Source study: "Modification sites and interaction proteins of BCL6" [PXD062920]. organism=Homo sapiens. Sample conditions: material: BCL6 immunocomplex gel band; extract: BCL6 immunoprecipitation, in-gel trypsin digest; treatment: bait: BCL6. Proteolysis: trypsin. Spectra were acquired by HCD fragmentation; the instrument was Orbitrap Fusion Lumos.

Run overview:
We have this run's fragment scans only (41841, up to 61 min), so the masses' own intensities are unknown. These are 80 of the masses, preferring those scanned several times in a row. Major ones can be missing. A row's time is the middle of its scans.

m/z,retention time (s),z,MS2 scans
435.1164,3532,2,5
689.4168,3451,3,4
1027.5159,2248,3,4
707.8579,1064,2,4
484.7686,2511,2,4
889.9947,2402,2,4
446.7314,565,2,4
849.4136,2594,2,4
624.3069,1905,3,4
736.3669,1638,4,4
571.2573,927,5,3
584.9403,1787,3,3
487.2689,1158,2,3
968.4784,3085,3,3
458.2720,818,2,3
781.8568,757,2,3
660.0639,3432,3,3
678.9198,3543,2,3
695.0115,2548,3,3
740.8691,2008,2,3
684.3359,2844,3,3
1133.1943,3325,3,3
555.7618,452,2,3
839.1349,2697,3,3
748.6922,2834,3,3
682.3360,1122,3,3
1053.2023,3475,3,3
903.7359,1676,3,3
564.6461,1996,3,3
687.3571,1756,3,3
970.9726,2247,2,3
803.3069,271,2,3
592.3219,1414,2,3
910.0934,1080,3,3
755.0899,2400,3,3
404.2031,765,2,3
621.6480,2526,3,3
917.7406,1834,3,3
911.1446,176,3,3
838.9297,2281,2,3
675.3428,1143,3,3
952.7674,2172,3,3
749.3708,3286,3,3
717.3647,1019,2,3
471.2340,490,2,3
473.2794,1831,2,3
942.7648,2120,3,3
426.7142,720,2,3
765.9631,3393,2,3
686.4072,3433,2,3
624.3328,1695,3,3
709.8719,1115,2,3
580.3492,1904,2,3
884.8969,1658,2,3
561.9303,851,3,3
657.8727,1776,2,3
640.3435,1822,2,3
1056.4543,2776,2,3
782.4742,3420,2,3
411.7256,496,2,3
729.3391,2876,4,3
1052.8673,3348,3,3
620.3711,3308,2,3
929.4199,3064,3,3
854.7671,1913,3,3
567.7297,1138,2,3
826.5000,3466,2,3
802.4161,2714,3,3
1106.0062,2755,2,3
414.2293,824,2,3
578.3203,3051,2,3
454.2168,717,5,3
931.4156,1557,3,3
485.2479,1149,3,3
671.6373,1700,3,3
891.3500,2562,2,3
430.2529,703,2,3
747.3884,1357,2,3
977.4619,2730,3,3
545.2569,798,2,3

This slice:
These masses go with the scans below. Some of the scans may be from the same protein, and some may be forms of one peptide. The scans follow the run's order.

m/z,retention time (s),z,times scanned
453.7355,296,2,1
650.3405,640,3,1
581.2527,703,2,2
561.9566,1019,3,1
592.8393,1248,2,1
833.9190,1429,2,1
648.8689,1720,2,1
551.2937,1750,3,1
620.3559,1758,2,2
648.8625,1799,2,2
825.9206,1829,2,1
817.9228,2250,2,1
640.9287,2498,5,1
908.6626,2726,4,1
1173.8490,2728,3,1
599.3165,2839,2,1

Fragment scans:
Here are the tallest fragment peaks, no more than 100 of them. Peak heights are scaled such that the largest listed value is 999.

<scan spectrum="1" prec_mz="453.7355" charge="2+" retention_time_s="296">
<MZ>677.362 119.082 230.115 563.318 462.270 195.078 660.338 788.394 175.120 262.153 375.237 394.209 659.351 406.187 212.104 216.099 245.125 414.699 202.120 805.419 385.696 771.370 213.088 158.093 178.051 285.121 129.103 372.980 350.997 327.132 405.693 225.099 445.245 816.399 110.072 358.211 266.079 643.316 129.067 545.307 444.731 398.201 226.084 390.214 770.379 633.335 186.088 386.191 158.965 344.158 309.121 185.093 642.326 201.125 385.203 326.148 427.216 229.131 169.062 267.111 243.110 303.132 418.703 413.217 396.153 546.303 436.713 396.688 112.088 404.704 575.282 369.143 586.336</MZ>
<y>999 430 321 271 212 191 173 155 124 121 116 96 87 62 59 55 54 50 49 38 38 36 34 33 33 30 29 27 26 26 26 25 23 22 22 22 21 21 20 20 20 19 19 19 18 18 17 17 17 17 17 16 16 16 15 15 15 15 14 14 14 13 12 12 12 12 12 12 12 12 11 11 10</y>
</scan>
Fragment annotation: 175.120 y1, 262.153 y2, 375.237 y3, 462.270 y4, 563.318 y5, 677.362 y6, 805.419 y7, 230.115 b2, 344.158 b3, 158.093 y1-17, 245.125 y2-17, 358.211 y3-17, 445.245 y4-17, 545.307 y5-18, 659.351 y6-18, 660.338 y6-17, 788.394 y7-17, 394.209 y7-18^2, 212.104 b2-18, 213.088 b2-17, 326.148 b3-18, 327.132 b3-17, 202.120 a2, 444.731 parent-18^2, 201.125 int. SL, 216.099 int. NT, 243.110 int. QN, 285.121 int. NTS-18, 303.132 int. NTS, 112.088 immonium R-17
Candidates, best first:
1. TQNTSLSR (firm, 99%)
Source protein: Acyl-CoA dehydrogenase family member 11 (ACAD11, Q709F0)

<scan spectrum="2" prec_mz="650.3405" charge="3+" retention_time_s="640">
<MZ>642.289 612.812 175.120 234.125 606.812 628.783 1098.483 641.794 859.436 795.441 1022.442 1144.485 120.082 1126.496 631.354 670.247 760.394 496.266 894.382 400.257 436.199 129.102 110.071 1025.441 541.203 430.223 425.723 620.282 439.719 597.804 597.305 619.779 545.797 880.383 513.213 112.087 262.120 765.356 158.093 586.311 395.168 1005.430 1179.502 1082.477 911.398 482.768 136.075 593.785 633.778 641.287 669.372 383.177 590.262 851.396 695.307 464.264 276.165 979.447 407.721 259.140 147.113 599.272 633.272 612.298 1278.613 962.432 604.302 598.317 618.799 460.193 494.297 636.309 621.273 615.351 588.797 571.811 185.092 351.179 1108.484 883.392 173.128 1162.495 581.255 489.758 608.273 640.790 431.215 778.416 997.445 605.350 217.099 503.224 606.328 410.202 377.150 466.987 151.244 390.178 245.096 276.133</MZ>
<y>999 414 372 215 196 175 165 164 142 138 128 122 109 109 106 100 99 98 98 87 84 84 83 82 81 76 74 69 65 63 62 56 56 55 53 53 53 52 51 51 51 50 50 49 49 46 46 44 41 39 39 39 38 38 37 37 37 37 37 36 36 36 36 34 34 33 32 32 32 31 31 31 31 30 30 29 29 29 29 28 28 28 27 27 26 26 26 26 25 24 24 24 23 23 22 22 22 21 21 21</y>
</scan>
Fragment annotation: 147.113 y1, 400.257 y4, 615.351 y6, 859.436 y8, 430.223 y8^2, 778.416 y14^2, 765.356 b6, 383.177 b6^2, 439.719 b7^2, 496.266 b8^2, 545.797 b9^2, 129.102 y1-18, 598.317 y6-17, 795.441 y8-64, 110.071 immonium H
Candidates, best first:
1. HKQHSM(+15.99)ILVPM(+15.99)NTPGVK (good, 90%)
Source protein: Acyl-CoA dehydrogenase family member 11 (ACAD11, Q709F0)

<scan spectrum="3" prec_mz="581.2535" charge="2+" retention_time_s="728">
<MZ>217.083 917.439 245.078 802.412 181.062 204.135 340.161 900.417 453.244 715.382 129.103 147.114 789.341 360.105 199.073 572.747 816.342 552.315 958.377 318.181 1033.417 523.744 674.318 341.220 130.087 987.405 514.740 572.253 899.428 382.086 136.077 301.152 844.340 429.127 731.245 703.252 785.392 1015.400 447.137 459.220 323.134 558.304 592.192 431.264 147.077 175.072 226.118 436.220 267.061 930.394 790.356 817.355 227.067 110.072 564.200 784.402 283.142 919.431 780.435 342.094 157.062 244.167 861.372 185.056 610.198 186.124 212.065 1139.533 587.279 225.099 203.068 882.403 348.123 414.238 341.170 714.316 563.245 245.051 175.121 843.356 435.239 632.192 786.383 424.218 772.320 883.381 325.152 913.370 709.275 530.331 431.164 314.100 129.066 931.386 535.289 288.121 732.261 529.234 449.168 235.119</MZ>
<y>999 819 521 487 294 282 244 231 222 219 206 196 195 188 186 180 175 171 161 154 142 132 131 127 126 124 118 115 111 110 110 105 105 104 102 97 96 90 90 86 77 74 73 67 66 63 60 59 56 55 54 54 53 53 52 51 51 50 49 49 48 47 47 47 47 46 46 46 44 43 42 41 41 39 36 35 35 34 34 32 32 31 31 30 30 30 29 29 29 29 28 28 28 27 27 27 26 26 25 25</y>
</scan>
Fragment annotation: nothing assigned
Candidates, best first: not identified

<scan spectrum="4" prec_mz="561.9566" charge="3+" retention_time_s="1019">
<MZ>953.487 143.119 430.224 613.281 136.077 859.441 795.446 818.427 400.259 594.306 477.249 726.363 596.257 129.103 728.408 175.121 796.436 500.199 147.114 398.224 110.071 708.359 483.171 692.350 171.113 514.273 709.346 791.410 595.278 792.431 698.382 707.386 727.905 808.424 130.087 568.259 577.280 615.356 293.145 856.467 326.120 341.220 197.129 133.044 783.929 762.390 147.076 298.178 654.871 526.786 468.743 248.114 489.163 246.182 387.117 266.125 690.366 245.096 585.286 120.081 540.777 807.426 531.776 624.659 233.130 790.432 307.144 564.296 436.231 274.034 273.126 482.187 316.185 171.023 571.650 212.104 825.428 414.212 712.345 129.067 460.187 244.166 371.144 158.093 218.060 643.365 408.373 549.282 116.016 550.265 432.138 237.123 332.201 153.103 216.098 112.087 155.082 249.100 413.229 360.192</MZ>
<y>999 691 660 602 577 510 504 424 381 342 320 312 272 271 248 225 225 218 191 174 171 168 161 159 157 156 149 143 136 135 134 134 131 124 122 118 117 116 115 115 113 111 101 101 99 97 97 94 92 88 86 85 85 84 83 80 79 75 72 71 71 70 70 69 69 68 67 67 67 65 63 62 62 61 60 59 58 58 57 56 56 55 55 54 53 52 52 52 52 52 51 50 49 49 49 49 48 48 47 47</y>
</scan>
Compared with scan 2, this peptide measures about 265.15 Da lighter. Recurring here: that scan's y1, y4, y6, y8 and y8^2. Moved by the same mass, divided by the ion's charge: that scan's b6 to 500.199 (b4 here), b7^2 to 307.144 (b5^2 here), b9^2 to 413.229 (b7^2 here).
Fragment annotation: 147.114 y1, 246.182 y2, 400.259 y4, 615.356 y6, 762.390 y7, 859.441 y8, 430.224 y8^2, 266.125 b2, 500.199 b4, 613.281 b5, 307.144 b5^2, 726.363 b6, 825.428 b7, 413.229 b7^2, 129.103 y1-18, 130.087 y1-17, 795.446 y8-64, 398.224 y8-64^2, 248.114 b2-18, 249.100 b2-17, 482.187 b4-18, 483.171 b4-17, 549.282 b5-64, 595.278 b5-18, 596.257 b5-17, 708.359 b6-18, 709.346 b6-17, 807.426 b7-18, 585.286 a5, 460.187 int. PM(+15.99)NT, 110.071 immonium H
Candidates, best first:
1. QHSM(+15.99)ILVPM(+15.99)NTPGVK (firm, 99%)
Source protein: Acyl-CoA dehydrogenase family member 11 (ACAD11, Q709F0)

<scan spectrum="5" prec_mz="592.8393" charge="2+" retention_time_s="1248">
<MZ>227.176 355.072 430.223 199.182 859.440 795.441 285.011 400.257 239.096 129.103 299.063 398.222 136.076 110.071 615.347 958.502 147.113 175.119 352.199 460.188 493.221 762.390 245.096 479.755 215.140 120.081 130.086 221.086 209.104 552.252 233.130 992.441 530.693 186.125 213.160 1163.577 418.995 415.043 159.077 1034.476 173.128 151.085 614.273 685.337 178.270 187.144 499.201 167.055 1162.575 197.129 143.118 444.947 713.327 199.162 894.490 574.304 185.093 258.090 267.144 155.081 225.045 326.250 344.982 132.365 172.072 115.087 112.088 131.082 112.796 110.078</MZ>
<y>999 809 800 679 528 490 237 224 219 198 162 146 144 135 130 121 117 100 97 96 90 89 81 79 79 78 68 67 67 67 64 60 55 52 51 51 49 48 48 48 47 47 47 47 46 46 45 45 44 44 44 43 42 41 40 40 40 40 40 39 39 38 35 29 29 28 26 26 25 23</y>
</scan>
Relative to scan 4, the neutral mass is about 499.18 Da lighter. Shared peaks include scan 4's y1, y4, y6, y7, y8 and y8^2. Shifted by that mass: that scan's b6 to 227.176 (b2 here), b7 to 326.250 (b3 here).
Fragment annotation: 147.113 y1, 400.257 y4, 615.347 y6, 762.390 y7, 859.440 y8, 430.223 y8^2, 958.502 y9, 479.755 y9^2, 227.176 b2, 326.250 b3, 129.103 y1-18, 130.086 y1-17, 795.441 y8-64, 398.222 y8-64^2, 199.182 a2, 155.081 int. PG, 197.129 int. VP, 213.160 int. LV, 245.096 int. PM(+15.99), 460.188 int. PM(+15.99)NT
Candidates, best first:
1. ILVPM(+15.99)NTPGVK (firm, 99%)
Source protein: Acyl-CoA dehydrogenase family member 11 (ACAD11, Q709F0)

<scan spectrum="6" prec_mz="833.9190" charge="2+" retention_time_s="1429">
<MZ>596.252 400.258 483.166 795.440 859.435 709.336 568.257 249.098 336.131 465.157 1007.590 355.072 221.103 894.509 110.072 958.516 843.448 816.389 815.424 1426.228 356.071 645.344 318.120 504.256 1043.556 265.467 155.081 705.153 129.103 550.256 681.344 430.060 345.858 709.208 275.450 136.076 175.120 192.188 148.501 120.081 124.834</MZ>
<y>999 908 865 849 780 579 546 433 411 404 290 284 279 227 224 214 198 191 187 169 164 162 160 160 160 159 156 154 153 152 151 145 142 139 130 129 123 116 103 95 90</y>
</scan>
Compared with scan 4, the neutral mass is about 17.02 Da lighter. Shared peaks include that scan's y4 and y8. Moved by the same mass: scan 4's b2 to 249.098, b4 to 483.166, b5 to 596.252, b6 to 709.336.
Fragment annotation: 400.258 y4, 859.435 y8, 249.098 b2, 336.131 b3, 483.166 b4, 596.252 b5, 709.336 b6, 129.103 y1-18, 795.440 y8-64, 894.509 y9-64, 1007.590 y10-64, 318.120 b3-18, 465.157 b4-18, 221.103 a2, 568.257 a5, 681.344 a6, 155.081 int. PG, 110.072 immonium H
Candidates, best first:
1. (-17.03)-QHSM(+15.99)ILVPM(+15.99)NTPGVK (firm, 99%)
Source protein: Acyl-CoA dehydrogenase family member 11 (ACAD11, Q709F0)

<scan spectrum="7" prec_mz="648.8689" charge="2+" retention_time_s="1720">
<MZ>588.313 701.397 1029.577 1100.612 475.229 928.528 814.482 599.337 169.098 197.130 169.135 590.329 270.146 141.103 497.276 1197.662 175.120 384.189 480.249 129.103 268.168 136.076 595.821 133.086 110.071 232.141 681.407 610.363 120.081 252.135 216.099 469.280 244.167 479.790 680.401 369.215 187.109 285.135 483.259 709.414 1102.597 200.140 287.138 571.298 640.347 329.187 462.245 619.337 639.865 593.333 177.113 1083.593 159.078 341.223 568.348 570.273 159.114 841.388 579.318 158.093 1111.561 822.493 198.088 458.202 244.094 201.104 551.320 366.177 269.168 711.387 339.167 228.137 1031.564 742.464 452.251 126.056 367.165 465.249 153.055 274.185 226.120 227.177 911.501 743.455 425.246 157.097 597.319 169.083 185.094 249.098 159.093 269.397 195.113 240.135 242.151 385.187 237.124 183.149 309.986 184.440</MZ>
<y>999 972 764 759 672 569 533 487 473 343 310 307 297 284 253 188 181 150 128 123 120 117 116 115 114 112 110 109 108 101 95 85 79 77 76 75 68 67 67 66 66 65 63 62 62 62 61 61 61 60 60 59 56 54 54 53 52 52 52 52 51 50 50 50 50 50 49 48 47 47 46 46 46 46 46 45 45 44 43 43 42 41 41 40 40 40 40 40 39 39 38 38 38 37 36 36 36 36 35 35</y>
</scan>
Fragment annotation: 175.120 y1, 232.141 y2, 475.229 y4, 588.313 y5, 701.397 y6, 814.482 y7, 928.528 y8, 1029.577 y9, 1100.612 y10, 1197.662 y11, 599.337 y11^2, 197.130 b2, 268.168 b3, 369.215 b4, 483.259 b5, 158.093 y1-17, 458.202 y4-17, 911.501 y8-17, 1083.593 y10-17, 590.329 y11-18^2, 465.249 b5-18, 579.318 b6-17, 169.135 a2, 341.223 a4, 639.865 parent-18^2, 141.103 int. PA-28, 169.098 int. PA, 198.088 int. TN-18, 200.140 int. NL-28, 216.099 int. TN, 227.177 int. LI, 228.137 int. NL, 244.094 int. GE(+57.02), 252.135 int. PAT-18, 270.146 int. PAT, 287.138 int. ATN, 384.189 int. PATN, 497.276 int. PATNL, 610.363 int. PATNLI
Candidates, best first:
1. VPATNLILGE(+57.02)GR (fair, 75%)
Source protein: Acyl-CoA dehydrogenase family member 11 (ACAD11, Q709F0), if the peptide is right

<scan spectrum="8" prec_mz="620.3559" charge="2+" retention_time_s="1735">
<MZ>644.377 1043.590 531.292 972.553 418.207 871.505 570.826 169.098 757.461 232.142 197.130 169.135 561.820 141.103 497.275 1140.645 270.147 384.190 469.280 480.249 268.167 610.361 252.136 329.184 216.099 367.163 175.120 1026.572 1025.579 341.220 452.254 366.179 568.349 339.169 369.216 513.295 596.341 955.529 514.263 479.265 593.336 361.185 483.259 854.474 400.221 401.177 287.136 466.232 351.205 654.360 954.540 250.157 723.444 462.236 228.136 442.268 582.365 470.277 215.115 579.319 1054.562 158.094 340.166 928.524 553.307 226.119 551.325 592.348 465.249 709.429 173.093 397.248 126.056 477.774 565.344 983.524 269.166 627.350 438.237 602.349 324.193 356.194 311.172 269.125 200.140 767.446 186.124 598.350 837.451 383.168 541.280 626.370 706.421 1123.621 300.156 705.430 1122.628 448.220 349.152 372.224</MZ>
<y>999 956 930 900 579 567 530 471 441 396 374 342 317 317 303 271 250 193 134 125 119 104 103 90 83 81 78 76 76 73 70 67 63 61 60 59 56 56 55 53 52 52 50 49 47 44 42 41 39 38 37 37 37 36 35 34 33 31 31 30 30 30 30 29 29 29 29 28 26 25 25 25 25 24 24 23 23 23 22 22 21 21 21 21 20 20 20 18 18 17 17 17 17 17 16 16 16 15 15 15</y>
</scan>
Fragment annotation: 175.120 y1, 232.142 y2, 361.185 y3, 418.207 y4, 531.292 y5, 644.377 y6, 757.461 y7, 871.505 y8, 972.553 y9, 1043.590 y10, 1140.645 y11, 570.826 y11^2, 197.130 b2, 268.167 b3, 369.216 b4, 483.259 b5, 596.341 b6, 709.429 b7, 158.094 y1-17, 215.115 y2-17, 401.177 y4-17, 514.263 y5-17, 626.370 y6-18, 627.350 y6-17, 854.474 y8-17, 954.540 y9-18, 955.529 y9-17, 477.774 y9-18^2, 1025.579 y10-18, 1026.572 y10-17, 513.295 y10-18^2, 1122.628 y11-18, 1123.621 y11-17, 561.820 y11-18^2, 250.157 b3-18, 351.205 b4-18, 465.249 b5-18, 466.232 b5-17, 579.319 b6-17, 169.135 a2, 341.220 a4, 568.349 a6, 141.103 int. PA-28, 169.098 int. PA, 173.093 int. AT, 200.140 int. NL-28, 216.099 int. TN, 228.136 int. NL, 252.136 int. PAT-18, 269.125 int. ATN-18, 270.147 int. PAT, 287.136 int. ATN, 300.156 int. LGE, 311.172 int. TNL-18, 329.184 int. TNL, 384.190 int. PATN, 400.221 int. ATNL, 442.268 int. TNLI, 497.275 int. PATNL, 610.361 int. PATNLI
Candidates, best first:
1. VPATNLILGEGR (firm, 99%)
Source protein: Acyl-CoA dehydrogenase family member 11 (ACAD11, Q709F0)

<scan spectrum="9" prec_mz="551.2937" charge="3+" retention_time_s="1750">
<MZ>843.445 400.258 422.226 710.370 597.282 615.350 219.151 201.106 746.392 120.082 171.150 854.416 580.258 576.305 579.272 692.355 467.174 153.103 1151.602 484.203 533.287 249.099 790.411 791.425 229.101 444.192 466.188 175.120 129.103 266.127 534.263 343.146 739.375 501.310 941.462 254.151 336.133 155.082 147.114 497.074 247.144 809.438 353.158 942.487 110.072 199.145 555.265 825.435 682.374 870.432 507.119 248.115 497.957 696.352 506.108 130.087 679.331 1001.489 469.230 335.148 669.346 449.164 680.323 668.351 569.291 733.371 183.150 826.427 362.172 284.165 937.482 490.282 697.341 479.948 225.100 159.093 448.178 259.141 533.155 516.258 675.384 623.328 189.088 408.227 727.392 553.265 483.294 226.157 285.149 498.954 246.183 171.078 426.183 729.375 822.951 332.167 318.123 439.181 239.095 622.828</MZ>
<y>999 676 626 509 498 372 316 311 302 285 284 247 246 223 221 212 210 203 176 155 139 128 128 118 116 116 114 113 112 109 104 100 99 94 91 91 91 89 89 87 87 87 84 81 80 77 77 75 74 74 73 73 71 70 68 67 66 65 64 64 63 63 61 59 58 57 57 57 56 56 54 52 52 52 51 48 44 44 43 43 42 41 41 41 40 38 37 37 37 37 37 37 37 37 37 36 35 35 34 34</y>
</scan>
Against scan 4, this peptide measures about 31.99 Da lighter. The peaks in common include that scan's b2, y1, y2, y4 and y6.
Fragment annotation: 147.114 y1, 246.183 y2, 400.258 y4, 501.310 y5, 615.350 y6, 746.392 y7, 843.445 y8, 422.226 y8^2, 266.127 b2, 353.158 b3, 484.203 b4, 597.282 b5, 710.370 b6, 809.438 b7, 129.103 y1-18, 130.087 y1-17, 483.294 y5-18, 825.435 y8-18, 248.115 b2-18, 249.099 b2-17, 335.148 b3-18, 336.133 b3-17, 466.188 b4-18, 467.174 b4-17, 579.272 b5-18, 580.258 b5-17, 692.355 b6-18, 791.425 b7-18, 569.291 a5, 682.374 a6, 155.082 int. PG, 201.106 int. PM-28, 225.100 int. HS, 229.101 int. PM, 254.151 int. PGV, 332.167 int. SMI, 343.146 int. PMN, 444.192 int. PMNT, 110.072 immonium H
Candidates, best first:
1. QHSMILVPMNTPGVK (firm, 99%)
Source protein: Acyl-CoA dehydrogenase family member 11 (ACAD11, Q709F0)
Looks chimeric with: VFDAIM(+15.99)NFK (2+), giving 247.144 b2, 362.172 b3, 408.227 y3, 555.265 y4, 668.351 y5, 854.416 y7, 1001.489 y8

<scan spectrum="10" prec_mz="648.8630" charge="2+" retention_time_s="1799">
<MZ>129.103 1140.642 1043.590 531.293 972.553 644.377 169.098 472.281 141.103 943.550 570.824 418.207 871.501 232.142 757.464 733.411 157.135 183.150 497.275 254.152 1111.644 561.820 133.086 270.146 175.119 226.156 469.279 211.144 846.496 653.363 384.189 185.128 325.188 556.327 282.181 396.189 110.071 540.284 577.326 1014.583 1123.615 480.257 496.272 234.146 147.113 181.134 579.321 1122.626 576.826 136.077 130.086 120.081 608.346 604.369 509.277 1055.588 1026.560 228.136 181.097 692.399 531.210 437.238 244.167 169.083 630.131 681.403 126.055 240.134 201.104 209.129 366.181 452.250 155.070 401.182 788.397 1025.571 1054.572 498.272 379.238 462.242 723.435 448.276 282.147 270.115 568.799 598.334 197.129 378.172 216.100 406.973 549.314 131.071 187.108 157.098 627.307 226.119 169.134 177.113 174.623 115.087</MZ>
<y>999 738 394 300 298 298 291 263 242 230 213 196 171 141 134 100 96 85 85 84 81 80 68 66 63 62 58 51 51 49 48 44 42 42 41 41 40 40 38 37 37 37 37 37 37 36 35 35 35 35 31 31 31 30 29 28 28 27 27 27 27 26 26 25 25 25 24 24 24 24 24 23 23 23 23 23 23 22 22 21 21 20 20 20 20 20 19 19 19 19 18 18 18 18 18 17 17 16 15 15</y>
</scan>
Compared with scan 8, this peptide measures about 57.01 Da heavier. The peaks in common include that scan's y5, y6, y7, y8, y9, y10, y11 and y11^2. Shifted by that mass: that scan's b2 to 254.152, b3 to 325.188, b5 to 540.284, b6 to 653.363.
Fragment annotation: 175.119 y1, 232.142 y2, 418.207 y4, 531.293 y5, 644.377 y6, 757.464 y7, 379.238 y7^2, 871.501 y8, 972.553 y9, 1043.590 y10, 1140.642 y11, 570.824 y11^2, 157.098 b1, 254.152 b2, 325.188 b3, 540.284 b5, 653.363 b6, 1122.626 b11, 401.182 y4-17, 1025.571 y10-18, 1026.560 y10-17, 1123.615 y11-17, 561.820 y11-18^2, 129.103 a1, 226.156 a2, 141.103 int. PA-28, 169.098 int. PA, 216.100 int. TN, 228.136 int. NL, 270.146 int. PAT, 384.189 int. PATN, 497.275 int. PATNL
Candidates, best first:
1. (+57.02)-VPATNLILGEGR (good, 85%)
Source protein: Acyl-CoA dehydrogenase family member 11 (ACAD11, Q709F0)

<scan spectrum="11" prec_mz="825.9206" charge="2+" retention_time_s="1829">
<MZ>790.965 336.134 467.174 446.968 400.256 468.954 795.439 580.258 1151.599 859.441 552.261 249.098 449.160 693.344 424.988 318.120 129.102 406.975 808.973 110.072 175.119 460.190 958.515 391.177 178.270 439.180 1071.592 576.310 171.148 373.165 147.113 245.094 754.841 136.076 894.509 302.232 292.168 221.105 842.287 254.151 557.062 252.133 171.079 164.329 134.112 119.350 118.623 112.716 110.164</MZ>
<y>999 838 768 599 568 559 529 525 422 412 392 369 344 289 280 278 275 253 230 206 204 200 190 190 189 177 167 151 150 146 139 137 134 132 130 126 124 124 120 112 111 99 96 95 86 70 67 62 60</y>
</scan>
Compared with scan 6, the neutral mass is about 16.00 Da lighter. Recurring here: that scan's b2, b3, y4 and y8. Moved by the same mass: scan 6's b4 to 467.174, b5 to 580.258, b6 to 693.344.
Fragment annotation: 147.113 y1, 400.256 y4, 859.441 y8, 958.515 y9, 1071.592 y10, 249.098 b2, 336.134 b3, 467.174 b4, 580.258 b5, 693.344 b6, 129.102 y1-18, 795.439 y8-64, 894.509 y9-64, 318.120 b3-18, 449.160 b4-18, 221.105 a2, 439.180 a4, 552.261 a5, 254.151 int. PGV, 460.190 int. PM(+15.99)NT, 110.072 immonium H
Candidates, best first:
1. (-17.03)-QHSMILVPM(+15.99)NTPGVK (firm, 99%)
Source protein: Acyl-CoA dehydrogenase family member 11 (ACAD11, Q709F0)

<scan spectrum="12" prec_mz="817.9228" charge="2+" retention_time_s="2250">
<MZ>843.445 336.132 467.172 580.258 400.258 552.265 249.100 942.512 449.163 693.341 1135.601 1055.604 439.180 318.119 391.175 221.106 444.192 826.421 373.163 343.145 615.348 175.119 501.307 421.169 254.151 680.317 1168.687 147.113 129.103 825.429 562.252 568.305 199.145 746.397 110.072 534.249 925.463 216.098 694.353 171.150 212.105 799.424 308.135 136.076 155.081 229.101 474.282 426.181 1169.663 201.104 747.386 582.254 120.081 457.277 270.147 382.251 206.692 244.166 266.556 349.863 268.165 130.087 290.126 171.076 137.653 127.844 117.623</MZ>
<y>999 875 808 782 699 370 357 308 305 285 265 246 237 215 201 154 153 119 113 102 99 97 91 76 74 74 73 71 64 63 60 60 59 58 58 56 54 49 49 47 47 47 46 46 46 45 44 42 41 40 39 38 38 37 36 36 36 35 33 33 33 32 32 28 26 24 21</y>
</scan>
Relative to scan 11, the neutral mass is about 16.00 Da lighter. The peaks in common include that scan's b2, b3, b4, b5, b6, y1 and y4. Shifted by that mass: that scan's y8 to 843.445, y9 to 942.512, y10 to 1055.604.
Fragment annotation: 147.113 y1, 400.258 y4, 501.307 y5, 615.348 y6, 746.397 y7, 843.445 y8, 942.512 y9, 1055.604 y10, 1168.687 y11, 249.100 b2, 336.132 b3, 467.172 b4, 580.258 b5, 693.341 b6, 129.103 y1-18, 130.087 y1-17, 825.429 y8-18, 826.421 y8-17, 318.119 b3-18, 449.163 b4-18, 562.252 b5-18, 221.106 a2, 308.135 a3, 439.180 a4, 552.265 a5, 155.081 int. PG, 201.104 int. PM-28, 216.098 int. NT, 229.101 int. PM, 254.151 int. PGV, 343.145 int. PMN, 444.192 int. PMNT, 110.072 immonium H
Candidates, best first:
1. (-17.03)-QHSMILVPMNTPGVK (firm, 99%)
Source protein: Acyl-CoA dehydrogenase family member 11 (ACAD11, Q709F0)

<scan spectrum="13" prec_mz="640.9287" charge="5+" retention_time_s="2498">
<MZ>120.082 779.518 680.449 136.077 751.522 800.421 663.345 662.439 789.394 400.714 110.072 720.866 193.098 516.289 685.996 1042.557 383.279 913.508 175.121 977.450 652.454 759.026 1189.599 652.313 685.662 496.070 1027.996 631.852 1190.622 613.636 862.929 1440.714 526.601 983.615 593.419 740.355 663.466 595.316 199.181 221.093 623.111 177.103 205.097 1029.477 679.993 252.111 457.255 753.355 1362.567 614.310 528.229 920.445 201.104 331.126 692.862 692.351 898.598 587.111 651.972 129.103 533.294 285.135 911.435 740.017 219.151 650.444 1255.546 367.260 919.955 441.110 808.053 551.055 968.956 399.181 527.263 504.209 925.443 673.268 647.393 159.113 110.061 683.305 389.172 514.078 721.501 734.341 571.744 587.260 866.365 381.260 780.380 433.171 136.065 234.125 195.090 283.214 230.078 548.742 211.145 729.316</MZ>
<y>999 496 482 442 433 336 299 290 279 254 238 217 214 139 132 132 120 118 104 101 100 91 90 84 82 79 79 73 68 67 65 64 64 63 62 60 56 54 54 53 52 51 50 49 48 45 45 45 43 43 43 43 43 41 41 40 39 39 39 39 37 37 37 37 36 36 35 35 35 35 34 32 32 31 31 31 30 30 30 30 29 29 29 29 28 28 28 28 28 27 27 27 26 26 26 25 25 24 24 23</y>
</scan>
Fragment annotation: 175.121 y1, 516.289 y4, 663.345 y5, 800.421 y6, 400.714 y6^2, 913.508 y7, 457.255 y7^2, 1042.557 y8, 1189.599 y9, 595.316 y9^2, 692.351 y11^2, 1440.714 y12, 720.866 y12^2, 789.394 y13^2, 526.601 y13^3, 862.929 y14^2, 919.955 y15^2, 613.636 y15^3, 977.450 y16^2, 651.972 y16^3, 1027.996 y17^2, 685.662 y17^3, 740.017 y18^3, 759.026 y19^3, 808.053 y20^3, 383.279 b3, 593.419 b5, 680.449 b6, 779.518 b7, 983.615 b9, 780.380 y13-18^2, 911.435 y15-17^2, 968.956 y16-17^2, 662.439 b6-18, 381.260 b7-18^2, 199.181 a2, 652.454 a6, 751.522 a7, 177.103 int. FG-28, 193.098 int. GY-28, 195.090 int. HG, 205.097 int. FG, 211.145 int. PL, 221.093 int. GY, 230.078 int. DN, 252.111 int. HGG, 285.135 int. FH, 331.126 int. TDN, 389.172 int. HGGH, 399.181 int. NFH, 527.263 int. HFEI, 110.072 immonium H, 120.082 immonium F, 136.077 immonium Y, 685.996 y17^3 M+1, 740.355 y18^3 M+1
Candidates, best first:
1. IIRPLSVFGYTDNFHGGHFEIHFNQVR (firm, 99%)
Source protein: Acyl-CoA dehydrogenase family member 11 (ACAD11, Q709F0)

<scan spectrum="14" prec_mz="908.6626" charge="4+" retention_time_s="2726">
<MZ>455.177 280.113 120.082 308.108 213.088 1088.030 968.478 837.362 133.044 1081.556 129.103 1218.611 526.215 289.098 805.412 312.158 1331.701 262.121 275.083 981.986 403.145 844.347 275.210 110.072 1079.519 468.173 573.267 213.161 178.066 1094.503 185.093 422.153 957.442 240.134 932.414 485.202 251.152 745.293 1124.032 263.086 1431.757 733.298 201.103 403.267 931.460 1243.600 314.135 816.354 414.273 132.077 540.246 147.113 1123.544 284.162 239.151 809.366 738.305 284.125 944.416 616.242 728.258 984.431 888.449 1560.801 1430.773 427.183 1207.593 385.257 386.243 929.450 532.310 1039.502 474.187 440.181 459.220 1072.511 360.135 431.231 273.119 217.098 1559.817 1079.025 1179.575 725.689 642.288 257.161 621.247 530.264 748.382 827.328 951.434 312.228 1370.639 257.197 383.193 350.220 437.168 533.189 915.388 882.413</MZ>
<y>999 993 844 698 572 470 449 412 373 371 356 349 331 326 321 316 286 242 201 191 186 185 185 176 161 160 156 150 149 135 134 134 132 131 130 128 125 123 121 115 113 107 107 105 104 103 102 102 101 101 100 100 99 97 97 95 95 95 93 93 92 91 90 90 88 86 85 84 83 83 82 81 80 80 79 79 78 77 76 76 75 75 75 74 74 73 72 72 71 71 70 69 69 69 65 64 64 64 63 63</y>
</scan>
Fragment annotation: 147.113 y1, 275.210 y2, 403.267 y3, 532.310 y4, 748.382 y6, 805.412 y7, 968.478 y8, 1081.556 y9, 1218.611 y10, 1331.701 y11, 1430.773 y12, 1559.817 y13, 931.460 y16^2, 981.986 y17^2, 1039.502 y18^2, 1088.030 y19^2, 725.689 y19^3, 1123.544 y20^2, 308.108 b2, 455.177 b3, 526.215 b4, 738.305 b6, 837.362 b7, 984.431 b8, 129.103 y1-18, 257.197 y2-18, 385.257 y3-18, 386.243 y3-17, 951.434 y8-17, 1079.025 y19-18^2, 1079.519 y19-17^2, 437.168 b3-18, 133.044 a1, 280.113 a2, 427.183 a3, 809.366 a7, 185.093 int. PD-28, 213.088 int. PD, 213.161 int. VL, 251.152 int. LH, 257.161 int. QK, 262.121 int. FN, 273.119 int. TGN, 275.083 int. NC(+57.02), 284.125 int. APD, 289.098 int. C(+57.02)Q, 312.158 int. PDV, 314.135 int. PDT, 350.220 int. VLH, 360.135 int. C(+57.02)QA, 383.193 int. APDV, 403.145 int. GSEE, 422.153 int. FNC(+57.02), 474.187 int. SEEQ, 485.202 int. PDTGN, 573.267 int. PDVFN, 616.242 int. PDTGNM, 733.298 int. PDVFNC(+57.02), 110.072 immonium H, 120.082 immonium F
Candidates, best first:
1. C(+57.02)FFAPDVFNC(+57.02)QAPDTGNMEVLHLYGSEEQKK (firm, 99%)
Source protein: Acyl-CoA dehydrogenase family member 11 (ACAD11, Q709F0)

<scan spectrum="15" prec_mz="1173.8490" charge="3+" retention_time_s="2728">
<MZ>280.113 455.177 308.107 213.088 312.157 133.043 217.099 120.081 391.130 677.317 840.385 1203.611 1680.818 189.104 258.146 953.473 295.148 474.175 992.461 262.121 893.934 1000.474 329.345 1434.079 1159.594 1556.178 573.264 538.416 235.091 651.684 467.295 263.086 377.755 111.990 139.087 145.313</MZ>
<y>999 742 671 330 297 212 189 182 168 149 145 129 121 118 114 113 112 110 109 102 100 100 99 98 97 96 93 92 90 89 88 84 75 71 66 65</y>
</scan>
Fragment annotation: 677.317 y6, 840.385 y7, 953.473 y8, 1203.611 y10, 308.107 b2, 455.177 b3, 258.146 y2-17, 133.043 a1, 280.113 a2, 213.088 int. PD, 262.121 int. FN, 295.148 int. FF, 312.157 int. PDV, 391.130 int. NM(+15.99)E, 120.081 immonium F
Candidates, best first:
1. C(+57.02)FFAPDVFNC(+57.02)QAPDTGNM(+15.99)EVLHLYGSEEQK (tentative, 60%)
Source protein: Acyl-CoA dehydrogenase family member 11 (ACAD11, Q709F0), if the peptide is right

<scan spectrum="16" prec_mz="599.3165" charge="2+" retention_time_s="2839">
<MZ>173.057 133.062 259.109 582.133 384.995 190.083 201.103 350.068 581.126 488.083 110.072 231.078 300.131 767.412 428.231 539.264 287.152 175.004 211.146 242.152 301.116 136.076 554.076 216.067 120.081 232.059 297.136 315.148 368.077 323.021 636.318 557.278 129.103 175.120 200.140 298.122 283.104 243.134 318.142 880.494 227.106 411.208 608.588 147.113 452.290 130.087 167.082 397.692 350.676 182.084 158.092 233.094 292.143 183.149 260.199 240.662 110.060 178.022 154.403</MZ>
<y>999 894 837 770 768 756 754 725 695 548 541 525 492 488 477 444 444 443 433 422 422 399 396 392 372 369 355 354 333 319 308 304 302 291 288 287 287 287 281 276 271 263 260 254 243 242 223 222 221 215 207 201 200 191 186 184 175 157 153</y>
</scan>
Fragment annotation: 133.062 y1, 190.083 y2, 318.142 y3, 315.148 b2, 428.231 b3, 557.278 b4, 767.412 b6, 880.494 b7, 173.057 y2-17, 300.131 y3-18, 301.116 y3-17, 297.136 b2-18, 298.122 b2-17, 411.208 b3-17, 539.264 b4-18, 636.318 b5-18, 287.152 a2, 452.290 int. PLLQ
Candidates, best first:
1. QWLEPLLQGN (firm, 99%)
Source protein: Acyl-CoA dehydrogenase family member 11 (ACAD11, Q709F0)

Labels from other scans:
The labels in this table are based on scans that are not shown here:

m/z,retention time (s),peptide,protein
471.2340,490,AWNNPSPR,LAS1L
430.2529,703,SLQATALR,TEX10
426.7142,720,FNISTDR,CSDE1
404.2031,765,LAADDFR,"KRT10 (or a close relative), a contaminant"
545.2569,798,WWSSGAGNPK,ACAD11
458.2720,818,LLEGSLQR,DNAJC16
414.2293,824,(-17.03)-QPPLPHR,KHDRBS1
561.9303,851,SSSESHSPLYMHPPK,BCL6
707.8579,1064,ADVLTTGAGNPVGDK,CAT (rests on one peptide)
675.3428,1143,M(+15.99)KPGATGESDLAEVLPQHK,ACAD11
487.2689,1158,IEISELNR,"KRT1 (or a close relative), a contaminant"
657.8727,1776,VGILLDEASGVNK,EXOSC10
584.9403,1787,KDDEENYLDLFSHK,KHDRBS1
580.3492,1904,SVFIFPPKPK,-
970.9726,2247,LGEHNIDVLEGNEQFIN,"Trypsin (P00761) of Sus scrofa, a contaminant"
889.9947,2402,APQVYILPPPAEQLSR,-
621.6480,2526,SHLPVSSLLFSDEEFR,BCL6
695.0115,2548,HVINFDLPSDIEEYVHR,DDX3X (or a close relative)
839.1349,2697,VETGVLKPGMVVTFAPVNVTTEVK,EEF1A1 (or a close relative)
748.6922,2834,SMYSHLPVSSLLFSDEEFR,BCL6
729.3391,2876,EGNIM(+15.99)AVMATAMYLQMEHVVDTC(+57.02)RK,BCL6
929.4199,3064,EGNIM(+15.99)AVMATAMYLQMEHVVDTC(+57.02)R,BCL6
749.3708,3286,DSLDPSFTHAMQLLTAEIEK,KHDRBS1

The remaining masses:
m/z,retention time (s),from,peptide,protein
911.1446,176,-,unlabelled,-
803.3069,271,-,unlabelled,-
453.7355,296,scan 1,TQNTSLSR,ACAD11
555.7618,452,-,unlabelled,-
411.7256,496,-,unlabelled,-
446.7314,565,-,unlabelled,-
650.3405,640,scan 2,HKQHSM(+15.99)ILVPM(+15.99)NTPGVK,ACAD11
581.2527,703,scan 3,unlabelled,-
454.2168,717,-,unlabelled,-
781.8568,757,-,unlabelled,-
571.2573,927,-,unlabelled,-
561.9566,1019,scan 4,QHSM(+15.99)ILVPM(+15.99)NTPGVK,ACAD11
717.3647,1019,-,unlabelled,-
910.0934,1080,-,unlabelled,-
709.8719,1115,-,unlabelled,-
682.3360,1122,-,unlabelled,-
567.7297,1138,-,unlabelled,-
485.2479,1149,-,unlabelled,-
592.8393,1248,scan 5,ILVPM(+15.99)NTPGVK,ACAD11
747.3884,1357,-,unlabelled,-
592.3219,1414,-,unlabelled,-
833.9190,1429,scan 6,(-17.03)-QHSM(+15.99)ILVPM(+15.99)NTPGVK,ACAD11
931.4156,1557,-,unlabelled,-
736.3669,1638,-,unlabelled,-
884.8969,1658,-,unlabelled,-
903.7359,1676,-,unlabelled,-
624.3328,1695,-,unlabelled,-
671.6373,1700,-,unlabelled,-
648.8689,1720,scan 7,VPATNLILGE(+57.02)GR (uncertain),"ACAD11, if the peptide is right"
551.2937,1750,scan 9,QHSMILVPMNTPGVK,ACAD11
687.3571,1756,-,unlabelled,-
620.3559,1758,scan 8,VPATNLILGEGR,ACAD11
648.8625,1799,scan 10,(+57.02)-VPATNLILGEGR,ACAD11
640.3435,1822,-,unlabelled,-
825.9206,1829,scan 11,(-17.03)-QHSMILVPM(+15.99)NTPGVK,ACAD11
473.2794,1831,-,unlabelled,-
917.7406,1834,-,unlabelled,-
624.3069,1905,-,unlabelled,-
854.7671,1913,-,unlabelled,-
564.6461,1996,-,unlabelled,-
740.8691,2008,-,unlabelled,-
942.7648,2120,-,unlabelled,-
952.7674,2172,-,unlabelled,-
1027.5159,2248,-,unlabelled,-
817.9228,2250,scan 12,(-17.03)-QHSMILVPMNTPGVK,ACAD11
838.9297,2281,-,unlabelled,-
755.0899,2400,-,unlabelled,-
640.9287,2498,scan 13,IIRPLSVFGYTDNFHGGHFEIHFNQVR,ACAD11
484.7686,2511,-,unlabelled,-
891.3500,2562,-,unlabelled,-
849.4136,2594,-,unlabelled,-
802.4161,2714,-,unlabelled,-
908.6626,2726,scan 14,C(+57.02)FFAPDVFNC(+57.02)QAPDTGNMEVLHLYGSEEQKK,ACAD11
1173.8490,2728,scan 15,C(+57.02)FFAPDVFNC(+57.02)QAPDTGNM(+15.99)EVLHLYGSEEQK (uncertain),"ACAD11, if the peptide is right"
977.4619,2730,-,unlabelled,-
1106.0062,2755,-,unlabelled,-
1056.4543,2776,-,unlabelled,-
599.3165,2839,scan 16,QWLEPLLQGN,ACAD11
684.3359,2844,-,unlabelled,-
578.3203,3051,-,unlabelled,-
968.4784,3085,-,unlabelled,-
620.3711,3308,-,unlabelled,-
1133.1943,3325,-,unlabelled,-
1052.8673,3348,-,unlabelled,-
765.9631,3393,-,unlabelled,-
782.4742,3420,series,"likely an ethoxylated polymer, one of a series with steps of C2H4O",-
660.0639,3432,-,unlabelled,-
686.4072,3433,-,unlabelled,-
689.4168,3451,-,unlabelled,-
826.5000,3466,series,"likely an ethoxylated polymer, one of a series with steps of C2H4O",-
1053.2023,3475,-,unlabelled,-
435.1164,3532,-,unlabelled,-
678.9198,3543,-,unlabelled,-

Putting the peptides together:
- Scans 1, 2, 4, 5, 6, 8, 9, 10, 11, 12, 13, 14 and 16: 8 peptides of Acyl-CoA dehydrogenase family member 11 (ACAD11, Q709F0). These scans cover residues 459-499 and 556-619 of its 780 residues. Scans 7 and 15 may belong here too.